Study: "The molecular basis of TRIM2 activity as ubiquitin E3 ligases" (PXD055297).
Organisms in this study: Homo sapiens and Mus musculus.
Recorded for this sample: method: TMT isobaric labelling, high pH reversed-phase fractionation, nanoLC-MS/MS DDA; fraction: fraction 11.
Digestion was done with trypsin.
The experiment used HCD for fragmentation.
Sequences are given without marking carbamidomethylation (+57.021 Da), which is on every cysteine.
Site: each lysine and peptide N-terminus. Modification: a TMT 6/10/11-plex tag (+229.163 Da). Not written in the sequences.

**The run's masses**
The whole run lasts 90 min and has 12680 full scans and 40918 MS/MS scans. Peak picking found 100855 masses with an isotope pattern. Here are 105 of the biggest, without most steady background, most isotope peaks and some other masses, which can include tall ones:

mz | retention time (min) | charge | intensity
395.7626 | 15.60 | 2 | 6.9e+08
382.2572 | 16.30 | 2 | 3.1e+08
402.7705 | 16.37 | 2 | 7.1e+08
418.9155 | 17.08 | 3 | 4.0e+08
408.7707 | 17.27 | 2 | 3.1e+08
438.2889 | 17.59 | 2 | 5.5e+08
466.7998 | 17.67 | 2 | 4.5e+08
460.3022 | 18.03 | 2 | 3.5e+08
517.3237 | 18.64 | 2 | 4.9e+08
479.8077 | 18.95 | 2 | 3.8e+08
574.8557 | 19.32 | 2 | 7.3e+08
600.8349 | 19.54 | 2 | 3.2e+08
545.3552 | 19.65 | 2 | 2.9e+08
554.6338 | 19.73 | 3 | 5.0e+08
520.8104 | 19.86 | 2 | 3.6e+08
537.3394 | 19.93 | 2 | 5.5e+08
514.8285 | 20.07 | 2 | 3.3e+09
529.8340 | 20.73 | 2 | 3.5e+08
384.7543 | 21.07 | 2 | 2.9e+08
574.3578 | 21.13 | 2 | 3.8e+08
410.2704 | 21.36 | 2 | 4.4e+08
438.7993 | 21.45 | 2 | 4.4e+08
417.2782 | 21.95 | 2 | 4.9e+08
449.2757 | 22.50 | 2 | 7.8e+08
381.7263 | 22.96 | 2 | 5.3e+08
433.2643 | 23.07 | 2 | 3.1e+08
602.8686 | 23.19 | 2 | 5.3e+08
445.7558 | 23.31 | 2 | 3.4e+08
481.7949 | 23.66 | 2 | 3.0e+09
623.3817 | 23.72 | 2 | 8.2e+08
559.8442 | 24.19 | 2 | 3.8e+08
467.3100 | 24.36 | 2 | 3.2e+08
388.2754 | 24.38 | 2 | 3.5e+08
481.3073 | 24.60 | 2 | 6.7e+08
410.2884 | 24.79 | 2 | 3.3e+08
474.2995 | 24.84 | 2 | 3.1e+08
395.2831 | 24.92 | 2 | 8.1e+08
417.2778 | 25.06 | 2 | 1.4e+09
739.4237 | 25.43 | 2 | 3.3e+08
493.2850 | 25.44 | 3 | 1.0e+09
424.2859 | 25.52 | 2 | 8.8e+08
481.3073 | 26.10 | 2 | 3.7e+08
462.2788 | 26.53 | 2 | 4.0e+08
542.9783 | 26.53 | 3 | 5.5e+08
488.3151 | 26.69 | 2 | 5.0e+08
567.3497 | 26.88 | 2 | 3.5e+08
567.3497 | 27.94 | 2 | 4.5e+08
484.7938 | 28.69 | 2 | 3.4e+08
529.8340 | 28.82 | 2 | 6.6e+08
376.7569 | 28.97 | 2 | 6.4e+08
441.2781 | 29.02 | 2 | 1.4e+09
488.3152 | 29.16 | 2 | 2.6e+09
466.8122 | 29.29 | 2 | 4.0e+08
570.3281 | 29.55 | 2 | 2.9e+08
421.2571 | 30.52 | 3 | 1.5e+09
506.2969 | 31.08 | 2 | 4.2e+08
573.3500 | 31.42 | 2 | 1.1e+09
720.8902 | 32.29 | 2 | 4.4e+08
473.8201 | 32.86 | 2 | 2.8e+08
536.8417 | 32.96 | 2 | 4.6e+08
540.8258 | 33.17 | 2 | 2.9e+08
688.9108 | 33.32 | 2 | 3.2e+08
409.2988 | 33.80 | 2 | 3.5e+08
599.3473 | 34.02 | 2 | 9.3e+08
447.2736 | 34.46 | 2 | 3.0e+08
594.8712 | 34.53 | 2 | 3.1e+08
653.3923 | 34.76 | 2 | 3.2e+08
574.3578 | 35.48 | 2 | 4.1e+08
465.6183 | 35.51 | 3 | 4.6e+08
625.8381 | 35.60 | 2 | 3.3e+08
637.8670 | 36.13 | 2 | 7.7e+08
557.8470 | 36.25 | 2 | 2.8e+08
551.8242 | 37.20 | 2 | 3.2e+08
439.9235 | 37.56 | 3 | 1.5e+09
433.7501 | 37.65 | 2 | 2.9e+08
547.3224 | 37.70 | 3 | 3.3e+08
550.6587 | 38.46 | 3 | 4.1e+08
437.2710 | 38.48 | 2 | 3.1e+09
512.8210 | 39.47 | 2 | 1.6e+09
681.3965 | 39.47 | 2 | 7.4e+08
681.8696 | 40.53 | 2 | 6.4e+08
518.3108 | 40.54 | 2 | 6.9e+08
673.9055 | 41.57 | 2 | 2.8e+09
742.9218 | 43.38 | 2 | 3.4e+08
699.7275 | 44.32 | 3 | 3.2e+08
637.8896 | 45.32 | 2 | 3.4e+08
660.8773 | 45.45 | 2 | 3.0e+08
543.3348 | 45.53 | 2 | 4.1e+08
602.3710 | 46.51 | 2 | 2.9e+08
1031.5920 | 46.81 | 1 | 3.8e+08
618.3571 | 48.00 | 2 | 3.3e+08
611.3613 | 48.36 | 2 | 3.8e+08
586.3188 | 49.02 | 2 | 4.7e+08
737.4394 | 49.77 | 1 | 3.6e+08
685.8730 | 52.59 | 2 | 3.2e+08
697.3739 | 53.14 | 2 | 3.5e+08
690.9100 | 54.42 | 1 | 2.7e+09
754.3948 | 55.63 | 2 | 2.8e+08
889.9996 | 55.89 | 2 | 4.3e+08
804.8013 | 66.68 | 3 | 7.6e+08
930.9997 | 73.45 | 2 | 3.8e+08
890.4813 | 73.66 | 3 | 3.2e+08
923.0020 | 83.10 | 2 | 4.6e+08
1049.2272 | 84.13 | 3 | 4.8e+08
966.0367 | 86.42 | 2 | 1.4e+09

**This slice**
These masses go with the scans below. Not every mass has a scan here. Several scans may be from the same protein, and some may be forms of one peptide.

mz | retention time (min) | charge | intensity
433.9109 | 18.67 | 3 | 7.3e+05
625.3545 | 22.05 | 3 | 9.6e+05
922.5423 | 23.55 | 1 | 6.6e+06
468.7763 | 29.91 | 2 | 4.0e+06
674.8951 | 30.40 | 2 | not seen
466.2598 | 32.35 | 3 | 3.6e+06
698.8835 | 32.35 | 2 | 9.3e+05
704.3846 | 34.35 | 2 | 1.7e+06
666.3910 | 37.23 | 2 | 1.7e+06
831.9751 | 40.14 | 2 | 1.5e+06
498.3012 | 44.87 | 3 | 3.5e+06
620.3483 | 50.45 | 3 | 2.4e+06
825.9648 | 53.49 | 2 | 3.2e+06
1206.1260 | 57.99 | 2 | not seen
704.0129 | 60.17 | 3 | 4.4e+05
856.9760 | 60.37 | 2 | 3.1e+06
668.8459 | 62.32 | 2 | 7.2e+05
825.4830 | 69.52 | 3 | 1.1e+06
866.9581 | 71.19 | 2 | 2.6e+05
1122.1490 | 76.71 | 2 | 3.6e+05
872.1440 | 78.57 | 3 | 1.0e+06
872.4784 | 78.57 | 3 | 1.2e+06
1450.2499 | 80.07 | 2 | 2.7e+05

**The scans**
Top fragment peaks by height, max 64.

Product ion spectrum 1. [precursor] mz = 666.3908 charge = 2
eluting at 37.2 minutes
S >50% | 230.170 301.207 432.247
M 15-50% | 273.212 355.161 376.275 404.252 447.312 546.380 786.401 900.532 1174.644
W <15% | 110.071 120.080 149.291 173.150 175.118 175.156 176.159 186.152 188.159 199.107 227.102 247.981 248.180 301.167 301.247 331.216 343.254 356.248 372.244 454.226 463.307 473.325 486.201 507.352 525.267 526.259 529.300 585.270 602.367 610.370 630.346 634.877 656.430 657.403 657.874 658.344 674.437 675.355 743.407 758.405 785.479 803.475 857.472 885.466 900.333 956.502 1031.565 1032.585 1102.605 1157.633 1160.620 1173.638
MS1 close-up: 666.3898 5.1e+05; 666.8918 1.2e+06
Annotated peaks:
whole tag	230.170
b1	301.207
b2	432.247
y6	900.532
y1	376.275
a1	273.212
y2	447.312
a2	404.252
b5	786.401
int PEQ	355.161
y3	546.380
y4	674.437
b6	885.466
b4	658.344
y7	1031.565
int PE	227.102
a4	630.346
b7	956.502
a5	758.405
prec-NH3^2	657.874
y5	803.475
int PE-CO	199.107
a6	857.472
int PEQV	454.226
int PEQVA	525.267
int MPEQ	486.201
b3	529.300
y4-H2O	656.430
Proposed peptides:
1. AMPEQVAK (0.99)

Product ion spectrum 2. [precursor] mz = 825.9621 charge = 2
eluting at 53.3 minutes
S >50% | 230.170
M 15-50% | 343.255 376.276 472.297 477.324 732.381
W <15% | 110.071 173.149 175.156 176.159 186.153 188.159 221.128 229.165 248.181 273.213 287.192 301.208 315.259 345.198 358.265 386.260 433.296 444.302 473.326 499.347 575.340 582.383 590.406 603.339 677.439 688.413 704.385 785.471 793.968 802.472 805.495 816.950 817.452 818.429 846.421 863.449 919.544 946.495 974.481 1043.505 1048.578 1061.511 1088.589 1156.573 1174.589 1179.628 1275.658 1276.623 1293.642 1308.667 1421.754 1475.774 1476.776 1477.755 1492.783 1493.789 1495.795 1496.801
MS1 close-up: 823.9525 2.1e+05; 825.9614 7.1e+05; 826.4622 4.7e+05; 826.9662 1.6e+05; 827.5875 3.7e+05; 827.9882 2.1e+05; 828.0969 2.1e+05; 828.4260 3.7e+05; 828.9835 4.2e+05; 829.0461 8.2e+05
Annotated peaks:
whole tag	230.170
y1	376.276
b2	472.297
y2	477.324
b1	343.255
b4	732.381
y4	677.439
a1	315.259
b5	846.421
b7	1061.511
b6	974.481
prec-NH3^2	817.452
b3	603.339
a2	444.302
y9	1308.667
y3	590.406
y6	919.544
a4	704.385
y7	1048.578
y8	1179.628
y5	805.495
a5	818.429
y1-H2O	358.265
b9	1275.658
b8	1174.589
prec-H2O^2	816.950
a3	575.340
b8-H2O	1156.573
b7-H2O	1043.505
Proposed peptides:
1. LEMENQSLTK (0.99)

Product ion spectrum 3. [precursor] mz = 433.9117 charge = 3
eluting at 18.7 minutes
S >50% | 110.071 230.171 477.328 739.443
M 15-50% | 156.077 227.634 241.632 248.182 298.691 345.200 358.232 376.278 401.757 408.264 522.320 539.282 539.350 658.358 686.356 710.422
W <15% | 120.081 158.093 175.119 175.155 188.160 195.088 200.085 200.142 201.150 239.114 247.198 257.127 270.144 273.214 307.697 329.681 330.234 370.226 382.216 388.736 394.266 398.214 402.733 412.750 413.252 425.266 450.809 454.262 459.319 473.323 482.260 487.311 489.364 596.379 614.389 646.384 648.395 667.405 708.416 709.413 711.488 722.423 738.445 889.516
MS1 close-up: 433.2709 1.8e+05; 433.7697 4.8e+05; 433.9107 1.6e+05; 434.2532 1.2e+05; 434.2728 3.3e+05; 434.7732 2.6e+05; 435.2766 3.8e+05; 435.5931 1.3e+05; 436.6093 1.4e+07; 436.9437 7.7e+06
Annotated peaks:
immonium H	110.071
whole tag	230.171
y2	477.328
y1	376.278
b1	345.200
b3	539.282
a4	658.358
b2^2	241.632
b4	686.356
y3-H2O^2	298.691
immonium F	120.081
b2	482.260
b3^2	270.144
y3	614.389
a2	454.262
y3^2	307.697
y3-H2O	596.379
y2-H2O	459.319
Proposed peptides:
1. DHGFHTK (0.98)

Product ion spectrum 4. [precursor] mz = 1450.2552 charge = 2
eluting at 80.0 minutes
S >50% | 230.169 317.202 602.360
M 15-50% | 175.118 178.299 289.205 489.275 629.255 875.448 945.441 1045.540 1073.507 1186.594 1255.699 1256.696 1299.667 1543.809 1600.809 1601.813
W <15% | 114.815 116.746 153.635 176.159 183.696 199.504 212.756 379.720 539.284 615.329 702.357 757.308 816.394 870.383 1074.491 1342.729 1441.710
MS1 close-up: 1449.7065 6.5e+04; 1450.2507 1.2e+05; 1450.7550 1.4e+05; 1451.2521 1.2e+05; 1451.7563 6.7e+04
Annotated peaks:
y6	602.360
whole tag	230.169
b1	317.202
y18 13C	1601.813
a1	289.205
y18	1600.809
y13 13C	1256.696
y9	875.448
y13	1255.699
b11	1073.507
b9	945.441
y1	175.118
b12	1186.594
y5	489.275
b13	1299.667
y17	1543.809
b5	615.329
prec-NH3^2	1441.710
b8	816.394
y14	1342.729
b6	702.357
Proposed peptides:
1. SPGGSSGGEGALIGSGGSPLGLGTDIGGSIR (0.99)

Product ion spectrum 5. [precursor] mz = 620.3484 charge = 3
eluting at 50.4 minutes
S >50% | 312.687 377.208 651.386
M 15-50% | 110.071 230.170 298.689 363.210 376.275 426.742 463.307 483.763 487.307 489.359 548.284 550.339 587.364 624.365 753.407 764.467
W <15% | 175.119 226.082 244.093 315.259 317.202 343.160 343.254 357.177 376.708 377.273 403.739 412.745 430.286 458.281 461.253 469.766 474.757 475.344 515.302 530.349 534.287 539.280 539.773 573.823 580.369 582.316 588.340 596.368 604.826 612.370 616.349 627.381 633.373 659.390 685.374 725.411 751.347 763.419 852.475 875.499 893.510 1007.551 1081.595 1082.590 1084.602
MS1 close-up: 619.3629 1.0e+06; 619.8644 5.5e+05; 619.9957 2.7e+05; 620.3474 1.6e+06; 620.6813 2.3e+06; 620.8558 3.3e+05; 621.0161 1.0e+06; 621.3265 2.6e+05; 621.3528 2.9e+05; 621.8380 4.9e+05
Annotated peaks:
b5^2	377.208
y4	651.386
b4^2	312.687
b3	487.307
y3	550.339
b7^2	483.763
b8^2	548.284
whole tag	230.170
b6^2	426.742
y1	376.275
b4	624.365
y2	463.307
y5	764.467
b5	753.407
immonium H	110.071
y7	1007.551
b6	852.475
a4	596.368
int NE	244.093
b8-NH3^2	539.773
y6	893.510
b2	430.286
b8-H2O^2	539.280
b7-H2O^2	474.757
b9^2	604.826
a5	725.411
int EVN	343.160
y4-H2O	633.373
b1	317.202
y6-H2O	875.499
int NE-H2O	226.082
int NEL	357.177
Proposed peptides:
1. SLGHEVNELTSSK (0.99)

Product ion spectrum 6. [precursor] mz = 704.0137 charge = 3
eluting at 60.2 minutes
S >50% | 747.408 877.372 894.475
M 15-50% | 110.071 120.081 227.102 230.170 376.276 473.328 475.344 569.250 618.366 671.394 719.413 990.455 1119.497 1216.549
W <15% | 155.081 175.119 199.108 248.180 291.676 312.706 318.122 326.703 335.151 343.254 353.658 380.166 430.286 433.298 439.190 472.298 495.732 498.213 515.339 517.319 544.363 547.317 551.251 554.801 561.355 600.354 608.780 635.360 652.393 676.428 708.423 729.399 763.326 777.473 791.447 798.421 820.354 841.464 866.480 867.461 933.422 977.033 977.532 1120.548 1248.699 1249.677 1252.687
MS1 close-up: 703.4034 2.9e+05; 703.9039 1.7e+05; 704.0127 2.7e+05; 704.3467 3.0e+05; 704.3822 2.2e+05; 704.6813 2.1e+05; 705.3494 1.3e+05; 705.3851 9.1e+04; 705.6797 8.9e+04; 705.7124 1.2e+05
Annotated peaks:
b5	747.408
y8	877.372
b6	894.475
whole tag	230.170
immonium F	120.081
y9	990.455
y11	1216.549
int PE	227.102
b4	618.366
a5	719.413
y10	1119.497
y4	569.250
immonium H	110.071
int PE-CO	199.108
b4-H2O	600.354
a6	866.480
b1	343.254
y8^2	439.190
y7	820.354
b3	517.319
y9^2	495.732
y11^2	608.780
y1	175.119
b2	430.286
b5-H2O	729.399
y3	498.213
y5^2	353.658
y6	763.326
y10-H2O^2	551.251
y2	335.151
y2-NH3	318.122
Proposed peptides:
1. LSSTEFPELGGGHAYCR (0.99)

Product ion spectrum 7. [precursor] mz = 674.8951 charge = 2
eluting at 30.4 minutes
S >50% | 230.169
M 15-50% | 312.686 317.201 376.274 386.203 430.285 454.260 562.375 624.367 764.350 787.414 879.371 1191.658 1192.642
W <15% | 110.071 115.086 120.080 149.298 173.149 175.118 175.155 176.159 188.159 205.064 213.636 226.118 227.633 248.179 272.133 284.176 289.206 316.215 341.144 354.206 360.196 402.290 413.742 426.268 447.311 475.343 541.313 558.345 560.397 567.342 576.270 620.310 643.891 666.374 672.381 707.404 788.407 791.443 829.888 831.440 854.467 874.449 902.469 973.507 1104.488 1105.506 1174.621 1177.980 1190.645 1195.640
Annotated peaks:
whole tag	230.169
y1	376.274
b1	317.201
y3	562.375
b5	787.414
b2	430.285
b3	558.345
prec-NH3^2	666.374
a1	289.206
b6	874.449
y2	475.343
y5	791.443
a2	402.290
b4	672.381
b7	973.507
b3-NH3	541.313
y6-NH3	902.469
Proposed peptides:
1. SLQNDSVK (0.99)

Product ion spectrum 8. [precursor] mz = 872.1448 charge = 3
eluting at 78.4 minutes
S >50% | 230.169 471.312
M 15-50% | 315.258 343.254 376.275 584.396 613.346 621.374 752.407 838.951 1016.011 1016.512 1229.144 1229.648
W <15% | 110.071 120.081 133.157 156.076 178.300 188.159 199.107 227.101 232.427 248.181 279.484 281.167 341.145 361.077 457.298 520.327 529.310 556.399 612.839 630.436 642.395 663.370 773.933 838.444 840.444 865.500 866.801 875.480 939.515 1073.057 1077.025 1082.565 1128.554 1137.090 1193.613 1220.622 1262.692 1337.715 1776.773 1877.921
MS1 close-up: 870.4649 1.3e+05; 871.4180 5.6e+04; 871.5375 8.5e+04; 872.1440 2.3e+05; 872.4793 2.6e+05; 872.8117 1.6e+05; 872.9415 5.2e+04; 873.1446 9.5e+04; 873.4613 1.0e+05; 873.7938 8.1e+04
Annotated peaks:
whole tag	230.169
b2	471.312
b3	584.396
y16^2 13C	1016.512
y1	376.275
b1	343.254
y4	621.374
y5	752.407
y16^2	1016.011
a1	315.258
y13^2 13C	838.951
y3	520.327
a3	556.399
y6	865.500
y13^2	838.444
y12^2	773.933
b8^2	612.839
Proposed peptides:
1. LQIPEEEREPVEAIMTGSK (0.99)

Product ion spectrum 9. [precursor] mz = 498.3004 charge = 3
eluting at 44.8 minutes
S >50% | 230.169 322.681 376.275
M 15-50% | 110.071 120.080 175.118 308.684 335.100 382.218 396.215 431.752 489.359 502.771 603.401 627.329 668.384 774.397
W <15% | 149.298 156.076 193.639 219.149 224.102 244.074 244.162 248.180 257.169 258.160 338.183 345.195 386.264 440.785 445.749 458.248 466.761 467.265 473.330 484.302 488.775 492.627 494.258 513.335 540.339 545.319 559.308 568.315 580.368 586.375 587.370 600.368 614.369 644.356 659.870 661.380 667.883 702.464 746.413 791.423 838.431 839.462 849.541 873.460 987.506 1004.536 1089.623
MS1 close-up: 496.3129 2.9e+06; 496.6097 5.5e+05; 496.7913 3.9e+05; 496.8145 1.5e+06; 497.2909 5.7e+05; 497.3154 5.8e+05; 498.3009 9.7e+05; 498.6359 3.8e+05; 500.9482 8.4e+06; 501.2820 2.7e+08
Annotated peaks:
y1	376.275
whole tag	230.169
b3^2	322.681
y3	603.401
b6^2	502.771
b3-NH3	627.329
y2	489.359
immonium F	120.080
b4-NH3	774.397
b4^2	396.215
b6	1004.536
b5^2	445.749
y3-NH3	586.375
b4	791.423
b3	644.356
b2^2	258.160
y4	702.464
prec-NH3^3	492.627
b1^2	193.639
b5-NH3	873.460
b7^2	559.308
y5	849.541
b6-NH3	987.506
b6-NH3^2	494.258
Proposed peptides:
1. REEFVNIK (0.99)

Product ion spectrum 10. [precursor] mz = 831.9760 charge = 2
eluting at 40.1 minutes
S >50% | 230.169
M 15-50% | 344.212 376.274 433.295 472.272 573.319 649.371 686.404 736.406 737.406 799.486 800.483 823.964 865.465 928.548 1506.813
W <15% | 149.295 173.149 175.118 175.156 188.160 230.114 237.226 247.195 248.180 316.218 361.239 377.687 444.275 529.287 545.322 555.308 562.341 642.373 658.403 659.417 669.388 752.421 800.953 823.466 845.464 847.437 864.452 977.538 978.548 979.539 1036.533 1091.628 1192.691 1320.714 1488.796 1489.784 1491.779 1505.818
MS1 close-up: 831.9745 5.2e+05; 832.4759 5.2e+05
Annotated peaks:
whole tag	230.169
b3	573.319
y2	433.295
b1	344.212
b2	472.272
b4	686.404
y5	736.406
y4	649.371
b5	799.486
y1	376.274
a1	316.218
y7	977.538
y6	864.452
a3	545.322
a4	658.403
prec-NH3^2	823.466
y6-NH3	847.437
a2	444.275
y3	562.341
int QT	230.114
b3-H2O	555.308
b4-NH3	669.388
Proposed peptides:
1. NQTLLQSSEGK (0.99)

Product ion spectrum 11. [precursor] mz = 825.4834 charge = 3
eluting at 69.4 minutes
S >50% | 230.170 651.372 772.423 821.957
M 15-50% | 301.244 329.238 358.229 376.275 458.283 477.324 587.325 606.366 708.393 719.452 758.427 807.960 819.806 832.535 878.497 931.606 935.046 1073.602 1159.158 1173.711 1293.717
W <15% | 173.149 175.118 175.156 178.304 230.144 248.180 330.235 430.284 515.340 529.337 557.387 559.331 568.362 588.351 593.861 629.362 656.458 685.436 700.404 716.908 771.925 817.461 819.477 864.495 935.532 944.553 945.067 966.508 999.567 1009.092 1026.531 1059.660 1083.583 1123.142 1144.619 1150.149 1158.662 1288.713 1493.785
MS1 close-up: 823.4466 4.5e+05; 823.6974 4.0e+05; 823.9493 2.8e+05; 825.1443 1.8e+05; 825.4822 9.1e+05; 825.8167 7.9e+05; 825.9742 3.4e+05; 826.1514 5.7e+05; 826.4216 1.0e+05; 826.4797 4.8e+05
Annotated peaks:
whole tag	230.170
b9^2	772.423
b7^2	651.372
b10^2	821.957
y5	832.535
y2	477.324
y3	606.366
b11^2	878.497
y4	719.452
y1	376.275
b8^2	708.393
b1	329.238
prec-NH3^3	819.806
y8	1173.711
b3	587.325
y6	931.606
b2	458.283
a1	301.244
b12^2	935.046
y14^2	1073.602
b4	700.404
b13^2	999.567
prec-H2O^3	819.477
b5^2	529.337
b6^2	593.861
y12^2	944.553
y3-H2O	588.351
y13^2	1009.092
y7	1059.660
a2	430.284
a3	559.331
Proposed peptides:
1. VEELKEDNQVLLETK (0.99)
Probably co-isolated: QPIGPEDVLGLQR, charge 2, m/z 825.97; its peaks: y1 175.118, b3 568.362, y6 685.436, b7 966.508, y10 1083.583, y12 1293.717

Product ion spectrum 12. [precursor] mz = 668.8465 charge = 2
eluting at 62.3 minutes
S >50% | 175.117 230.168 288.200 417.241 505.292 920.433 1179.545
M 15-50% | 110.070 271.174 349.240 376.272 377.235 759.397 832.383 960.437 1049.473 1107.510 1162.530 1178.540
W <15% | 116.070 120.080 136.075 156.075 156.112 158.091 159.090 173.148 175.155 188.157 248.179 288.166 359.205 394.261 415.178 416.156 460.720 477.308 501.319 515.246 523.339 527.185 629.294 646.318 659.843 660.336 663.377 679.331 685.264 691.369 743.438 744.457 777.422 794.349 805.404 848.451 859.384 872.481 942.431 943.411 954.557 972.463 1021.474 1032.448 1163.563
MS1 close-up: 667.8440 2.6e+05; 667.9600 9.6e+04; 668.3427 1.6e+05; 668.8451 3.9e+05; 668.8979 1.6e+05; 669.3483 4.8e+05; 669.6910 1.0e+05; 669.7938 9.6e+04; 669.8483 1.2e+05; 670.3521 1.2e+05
Annotated peaks:
y2	288.200
whole tag	230.168
y1	175.117
b5	920.433
y3	417.241
b2	505.292
b6	1049.473
b1	377.235
a1	349.240
y7	960.437
y6	832.383
y2-NH3	271.174
b4	805.404
b3	691.369
y1-NH3	158.091
prec-NH3^2	660.336
immonium W	159.090
y7-NH3	943.411
y5	646.318
prec-H2O^2	659.843
immonium F	120.080
a3	663.377
y4-NH3	515.246
b6-NH3	1032.448
y7-H2O	942.431
Proposed peptides:
1. FQWNDEIR (0.99)

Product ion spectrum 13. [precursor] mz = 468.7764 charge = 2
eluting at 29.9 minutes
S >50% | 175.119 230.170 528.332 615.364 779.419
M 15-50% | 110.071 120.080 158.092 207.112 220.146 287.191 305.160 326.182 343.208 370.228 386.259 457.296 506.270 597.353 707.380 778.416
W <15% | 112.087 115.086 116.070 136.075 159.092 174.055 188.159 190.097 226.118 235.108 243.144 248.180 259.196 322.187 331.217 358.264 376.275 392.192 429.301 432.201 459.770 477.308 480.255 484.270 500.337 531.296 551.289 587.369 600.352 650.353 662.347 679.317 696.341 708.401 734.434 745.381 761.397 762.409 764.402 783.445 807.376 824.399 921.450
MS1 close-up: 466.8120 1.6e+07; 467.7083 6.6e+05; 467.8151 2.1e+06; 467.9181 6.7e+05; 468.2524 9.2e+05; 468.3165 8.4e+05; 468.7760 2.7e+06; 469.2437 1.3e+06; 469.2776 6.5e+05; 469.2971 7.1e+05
Annotated peaks:
y1	175.119
whole tag	230.170
b5	615.364
b4	528.332
b3	457.296
immonium F	120.080
y1-NH3	158.092
b2	386.259
y2-NH3	305.160
b5-H2O	597.353
b1	287.191
int SF-CO	207.112
a5	587.369
a2	358.264
y5	551.289
y3-NH3	392.192
a4	500.337
int SF	235.108
immonium R-NH3	112.087
y2	322.187
prec-H2O^2	459.770
a3	429.301
a1	259.196
y4	480.255
Proposed peptides:
1. GVAASFR (0.99)

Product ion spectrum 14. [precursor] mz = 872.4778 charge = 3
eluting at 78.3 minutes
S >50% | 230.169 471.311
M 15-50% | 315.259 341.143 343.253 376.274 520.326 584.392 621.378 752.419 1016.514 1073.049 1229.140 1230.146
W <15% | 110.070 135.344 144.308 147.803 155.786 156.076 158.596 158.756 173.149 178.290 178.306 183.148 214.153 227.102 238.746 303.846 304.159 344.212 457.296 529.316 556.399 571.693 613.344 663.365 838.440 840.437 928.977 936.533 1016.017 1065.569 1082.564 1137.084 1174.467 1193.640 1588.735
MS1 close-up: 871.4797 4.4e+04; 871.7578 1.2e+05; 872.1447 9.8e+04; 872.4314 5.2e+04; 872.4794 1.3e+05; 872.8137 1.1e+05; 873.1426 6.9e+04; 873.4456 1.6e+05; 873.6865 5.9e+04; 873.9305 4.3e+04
Annotated peaks:
whole tag	230.169
b2	471.311
y16^2 13C	1016.514
b3	584.392
y1	376.274
b1	343.253
y4	621.378
a1	315.259
y5	752.419
y3	520.326
y16^2	1016.017
y13^2	838.440
y8	1065.569
a3	556.399
y7	936.533
Proposed peptides:
1. LQIPEEEREPVEAIMTGSK selected as M+1 (0.99)

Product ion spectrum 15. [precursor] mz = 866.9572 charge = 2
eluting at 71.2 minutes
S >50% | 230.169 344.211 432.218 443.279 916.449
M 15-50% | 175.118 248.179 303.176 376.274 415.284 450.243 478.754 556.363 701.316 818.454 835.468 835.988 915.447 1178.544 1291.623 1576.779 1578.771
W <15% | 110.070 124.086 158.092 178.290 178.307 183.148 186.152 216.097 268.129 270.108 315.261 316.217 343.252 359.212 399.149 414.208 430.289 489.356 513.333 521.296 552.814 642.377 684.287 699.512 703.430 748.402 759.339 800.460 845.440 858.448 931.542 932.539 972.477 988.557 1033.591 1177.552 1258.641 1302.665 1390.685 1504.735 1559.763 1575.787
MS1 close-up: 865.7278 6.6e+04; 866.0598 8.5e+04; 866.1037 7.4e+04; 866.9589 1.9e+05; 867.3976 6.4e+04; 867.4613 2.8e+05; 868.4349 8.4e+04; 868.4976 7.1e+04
Annotated peaks:
whole tag	230.169
b1	344.211
y4	432.218
b2	443.279
b5	818.454
b3	556.363
a2	415.284
y9	915.447
y1	175.118
y3	303.176
y7	701.316
y11	1177.552
a1	316.217
y7-NH3	684.287
b6 13C	932.539
int PGD	270.108
b6	931.542
int PGDE	399.149
b4	703.430
y1-NH3	158.092
y4-H2O	414.208
Proposed peptides:
1. NVIFDITPGDEAGR (0.99)

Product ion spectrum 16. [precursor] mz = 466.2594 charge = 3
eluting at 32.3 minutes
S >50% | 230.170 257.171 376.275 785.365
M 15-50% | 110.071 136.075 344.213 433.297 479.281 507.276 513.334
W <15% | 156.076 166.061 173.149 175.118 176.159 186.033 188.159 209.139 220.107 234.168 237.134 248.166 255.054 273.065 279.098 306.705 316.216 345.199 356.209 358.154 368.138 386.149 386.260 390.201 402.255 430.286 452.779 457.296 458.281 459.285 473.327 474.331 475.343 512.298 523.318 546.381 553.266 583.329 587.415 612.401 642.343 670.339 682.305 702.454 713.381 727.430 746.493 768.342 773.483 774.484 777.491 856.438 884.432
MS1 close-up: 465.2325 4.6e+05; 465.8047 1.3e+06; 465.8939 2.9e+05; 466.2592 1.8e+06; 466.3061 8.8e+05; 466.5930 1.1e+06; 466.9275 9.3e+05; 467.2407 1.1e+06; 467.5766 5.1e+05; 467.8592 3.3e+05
Annotated peaks:
y1	376.275
b4	785.365
y2^2	257.171
whole tag	230.170
b2	507.276
immonium H	110.071
y2	513.334
immonium Y	136.075
b1	344.213
a2	479.281
b3	670.339
y3^2	306.705
int VH	237.134
b5	884.432
y3	612.401
a1	316.216
a3	642.343
y4	727.430
int VH-CO	209.139
b4-NH3	768.342
int YD	279.098
a5	856.438
Proposed peptides:
1. NYYDVHK (0.99)

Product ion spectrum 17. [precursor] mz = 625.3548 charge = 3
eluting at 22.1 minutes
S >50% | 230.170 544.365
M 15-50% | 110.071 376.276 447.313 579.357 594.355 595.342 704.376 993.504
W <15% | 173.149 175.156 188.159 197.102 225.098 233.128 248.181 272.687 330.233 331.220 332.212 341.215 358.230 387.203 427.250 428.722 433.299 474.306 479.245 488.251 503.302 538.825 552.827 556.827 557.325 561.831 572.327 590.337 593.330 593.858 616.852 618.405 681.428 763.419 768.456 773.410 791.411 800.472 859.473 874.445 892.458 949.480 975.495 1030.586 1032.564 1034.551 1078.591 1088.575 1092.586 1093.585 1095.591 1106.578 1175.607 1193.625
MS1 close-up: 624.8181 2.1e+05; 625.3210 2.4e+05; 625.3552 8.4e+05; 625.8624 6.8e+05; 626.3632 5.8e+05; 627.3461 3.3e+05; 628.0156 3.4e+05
Annotated peaks:
y3	544.365
whole tag	230.170
y1	376.276
immonium H	110.071
y2	447.313
b8	993.504
b5	704.376
b7	892.458
b6	791.411
b3	503.302
y5	768.456
b8-H2O	975.495
int SH	225.098
b7-H2O	874.445
b4	590.337
b10	1193.625
b10-H2O	1175.607
b1	331.220
b4-H2O	572.327
b9	1106.578
y4^2	341.215
y3^2	272.687
y13-H2O^2	763.419
b6-H2O	773.410
a9	1078.591
int SH-CO	197.102
y4	681.428
b9-H2O	1088.575
Proposed peptides:
1. TTASNSTTISHPAK (0.90)

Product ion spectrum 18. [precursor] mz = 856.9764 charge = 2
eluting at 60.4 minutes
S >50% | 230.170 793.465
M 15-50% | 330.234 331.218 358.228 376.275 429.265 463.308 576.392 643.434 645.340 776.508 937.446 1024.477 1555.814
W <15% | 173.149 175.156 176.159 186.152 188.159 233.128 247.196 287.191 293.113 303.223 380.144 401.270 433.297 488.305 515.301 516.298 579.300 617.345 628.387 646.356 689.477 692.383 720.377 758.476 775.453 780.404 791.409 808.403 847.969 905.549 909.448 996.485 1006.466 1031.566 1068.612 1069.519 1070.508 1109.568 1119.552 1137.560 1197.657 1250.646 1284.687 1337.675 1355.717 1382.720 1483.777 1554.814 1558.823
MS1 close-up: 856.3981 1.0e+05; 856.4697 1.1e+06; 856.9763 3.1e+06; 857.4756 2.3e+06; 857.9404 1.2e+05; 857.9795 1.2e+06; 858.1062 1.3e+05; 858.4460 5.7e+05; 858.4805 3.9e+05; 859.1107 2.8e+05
Annotated peaks:
whole tag	230.170
b1	358.228
y2	463.308
y1	376.275
b4	645.340
b2	429.265
b7	1024.477
b6	937.446
y3	576.392
a1	330.234
y5	776.508
b8	1137.560
b5	808.403
b3	516.298
prec-H2O^2	847.969
b9	1250.646
y10	1355.717
a4	617.345
b8-H2O	1119.552
y7	1068.612
y9	1284.687
y6	905.549
y4	689.477
b7-H2O	1006.466
a5	780.404
a8	1109.568
b10	1337.675
a2	401.270
a6	909.448
int EY	293.113
a3	488.305
y8	1197.657
int SEY	380.144
a7	996.485
Proposed peptides:
1. QASEYESLISK (0.99)

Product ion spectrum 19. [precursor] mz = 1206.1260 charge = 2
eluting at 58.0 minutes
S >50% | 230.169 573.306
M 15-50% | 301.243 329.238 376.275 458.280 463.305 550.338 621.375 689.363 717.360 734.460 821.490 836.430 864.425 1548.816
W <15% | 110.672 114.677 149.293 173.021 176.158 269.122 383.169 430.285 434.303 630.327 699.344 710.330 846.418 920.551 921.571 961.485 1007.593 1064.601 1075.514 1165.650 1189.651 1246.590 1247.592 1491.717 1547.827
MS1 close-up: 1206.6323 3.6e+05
Annotated peaks:
whole tag	230.169
b3	573.306
b5	717.360
b6	864.425
y3	550.338
a6	836.430
y6	821.490
y1	376.275
b1	329.238
y4	621.375
a1	301.243
b2	458.280
y2	463.305
a5	689.363
y5	734.460
y15	1547.827
b4	630.327
b5-H2O	699.344
b6-H2O	846.418
y9	1064.601
y10	1165.650
y7	920.551
b11 13C	1247.592
b11	1246.590
b9	1075.514
a2	430.285
int PGGG	269.122
b7	961.485
int PGGGN	383.169
y8	1007.593
Proposed peptides:
1. VEDGSFPGGGNTGSVSLASSK (0.99)

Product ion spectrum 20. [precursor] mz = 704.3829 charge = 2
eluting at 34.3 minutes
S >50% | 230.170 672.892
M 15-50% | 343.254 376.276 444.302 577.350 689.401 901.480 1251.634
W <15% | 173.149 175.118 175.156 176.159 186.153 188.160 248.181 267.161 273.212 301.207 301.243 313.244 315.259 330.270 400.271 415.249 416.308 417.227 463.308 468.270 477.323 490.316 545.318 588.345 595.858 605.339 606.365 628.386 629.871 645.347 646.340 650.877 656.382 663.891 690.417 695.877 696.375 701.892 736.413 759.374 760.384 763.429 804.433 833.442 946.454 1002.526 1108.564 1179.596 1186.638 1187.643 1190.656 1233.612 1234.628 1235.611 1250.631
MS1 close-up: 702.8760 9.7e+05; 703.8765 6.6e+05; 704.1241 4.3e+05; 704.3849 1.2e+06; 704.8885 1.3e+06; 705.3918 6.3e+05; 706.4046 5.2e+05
Annotated peaks:
whole tag	230.170
y1	376.276
a1	273.212
y2	463.308
prec-NH3^2 13C	696.375
b1	301.207
prec-NH3^2	695.877
b2	415.249
y4	763.429
Proposed peptides:
1. ANTENWSK (0.90)

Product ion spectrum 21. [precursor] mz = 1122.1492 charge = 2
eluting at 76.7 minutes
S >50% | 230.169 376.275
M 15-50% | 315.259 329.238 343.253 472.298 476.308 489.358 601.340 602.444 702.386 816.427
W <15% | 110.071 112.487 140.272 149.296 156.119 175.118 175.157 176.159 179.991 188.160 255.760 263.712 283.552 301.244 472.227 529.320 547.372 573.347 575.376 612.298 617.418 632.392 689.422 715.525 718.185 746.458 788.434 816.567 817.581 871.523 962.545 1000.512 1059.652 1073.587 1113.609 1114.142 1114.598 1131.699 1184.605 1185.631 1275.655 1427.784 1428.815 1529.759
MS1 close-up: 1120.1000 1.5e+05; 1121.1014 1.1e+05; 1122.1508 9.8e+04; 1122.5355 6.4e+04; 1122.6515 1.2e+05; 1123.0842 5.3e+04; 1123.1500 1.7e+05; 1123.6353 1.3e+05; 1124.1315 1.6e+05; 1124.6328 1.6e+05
Annotated peaks:
whole tag	230.169
y1	376.275
b5	816.427
y2	489.358
y3	602.444
b1	343.253
b3	601.340
a1	315.259
b2	472.298
b4	702.386
a5	788.434
b7	1000.512
a3	573.347
y5	816.567
y4	715.525
int PSLAQD	612.298
y7	1059.652
Proposed peptides:
1. IEETNPSLAQDTIIIK (0.99)

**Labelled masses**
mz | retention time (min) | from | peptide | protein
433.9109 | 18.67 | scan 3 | DHGFHTK | Sacs
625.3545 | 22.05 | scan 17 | TTASNSTTISHPAK | Ubn1
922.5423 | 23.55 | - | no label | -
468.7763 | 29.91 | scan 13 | GVAASFR | Poglut1
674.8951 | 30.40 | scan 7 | SLQNDSVK | Sacs
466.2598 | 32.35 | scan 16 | NYYDVHK | Prc1
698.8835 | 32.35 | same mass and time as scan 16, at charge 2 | NYYDVHK | Prc1
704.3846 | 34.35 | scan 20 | ANTENWSK | Sacs
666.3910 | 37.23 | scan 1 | AMPEQVAK | Ubn1
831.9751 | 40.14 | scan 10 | NQTLLQSSEGK | Sacs
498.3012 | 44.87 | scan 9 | REEFVNIK | Prc1
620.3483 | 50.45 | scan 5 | SLGHEVNELTSSK | Ccdc88a
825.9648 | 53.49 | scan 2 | LEMENQSLTK | Ccdc88a
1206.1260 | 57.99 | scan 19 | VEDGSFPGGGNTGSVSLASSK | Enah
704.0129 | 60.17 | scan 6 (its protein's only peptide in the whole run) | LSSTEFPELGGGHAYCR | Ror2 (rests on one peptide)
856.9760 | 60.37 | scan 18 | QASEYESLISK | Ccdc88a
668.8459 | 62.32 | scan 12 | FQWNDEIR | Ubn1
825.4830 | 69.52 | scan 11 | VEELKEDNQVLLETK | Ccdc88a
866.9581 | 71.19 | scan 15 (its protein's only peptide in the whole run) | NVIFDITPGDEAGR | Iqgap3 (rests on one peptide)
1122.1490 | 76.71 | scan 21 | IEETNPSLAQDTIIIK | Sacs
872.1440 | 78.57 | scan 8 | LQIPEEEREPVEAIMTGSK | Prc1
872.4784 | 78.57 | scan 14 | LQIPEEEREPVEAIMTGSK selected as M+1 | Prc1
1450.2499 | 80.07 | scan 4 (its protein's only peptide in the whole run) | SPGGSSGGEGALIGSGGSPLGLGTDIGGSIR | Faah (rests on one peptide)

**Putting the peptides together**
- Scans 1, 12 and 17: 3 peptides of Ubinuclein-1 (Ubn1, Q4G0F8). These scans cover residues 455-462, 513-520 and 875-888 of its 1135 residues.
- Scans 2, 5, 11 and 18: 4 peptides of Girdin (Ccdc88a, Q5SNZ0). These scans cover residues 346-360, 449-461, 465-474 and 1170-1180 of its 1873 residues.
- Scans 3, 7, 10, 20 and 21: 5 peptides of Sacsin (Sacs, Q9JLC8). These scans cover residues 1140-1150, 1702-1717, 3613-3620, 3889-3896 and 3956-3962 of its 4582 residues.
- Scans 8, 9, 14 and 16: 3 peptides of Protein regulator of cytokinesis 1 (Prc1, Q99K43). These scans cover residues 171-178, 250-268 and 343-349 of its 603 residues.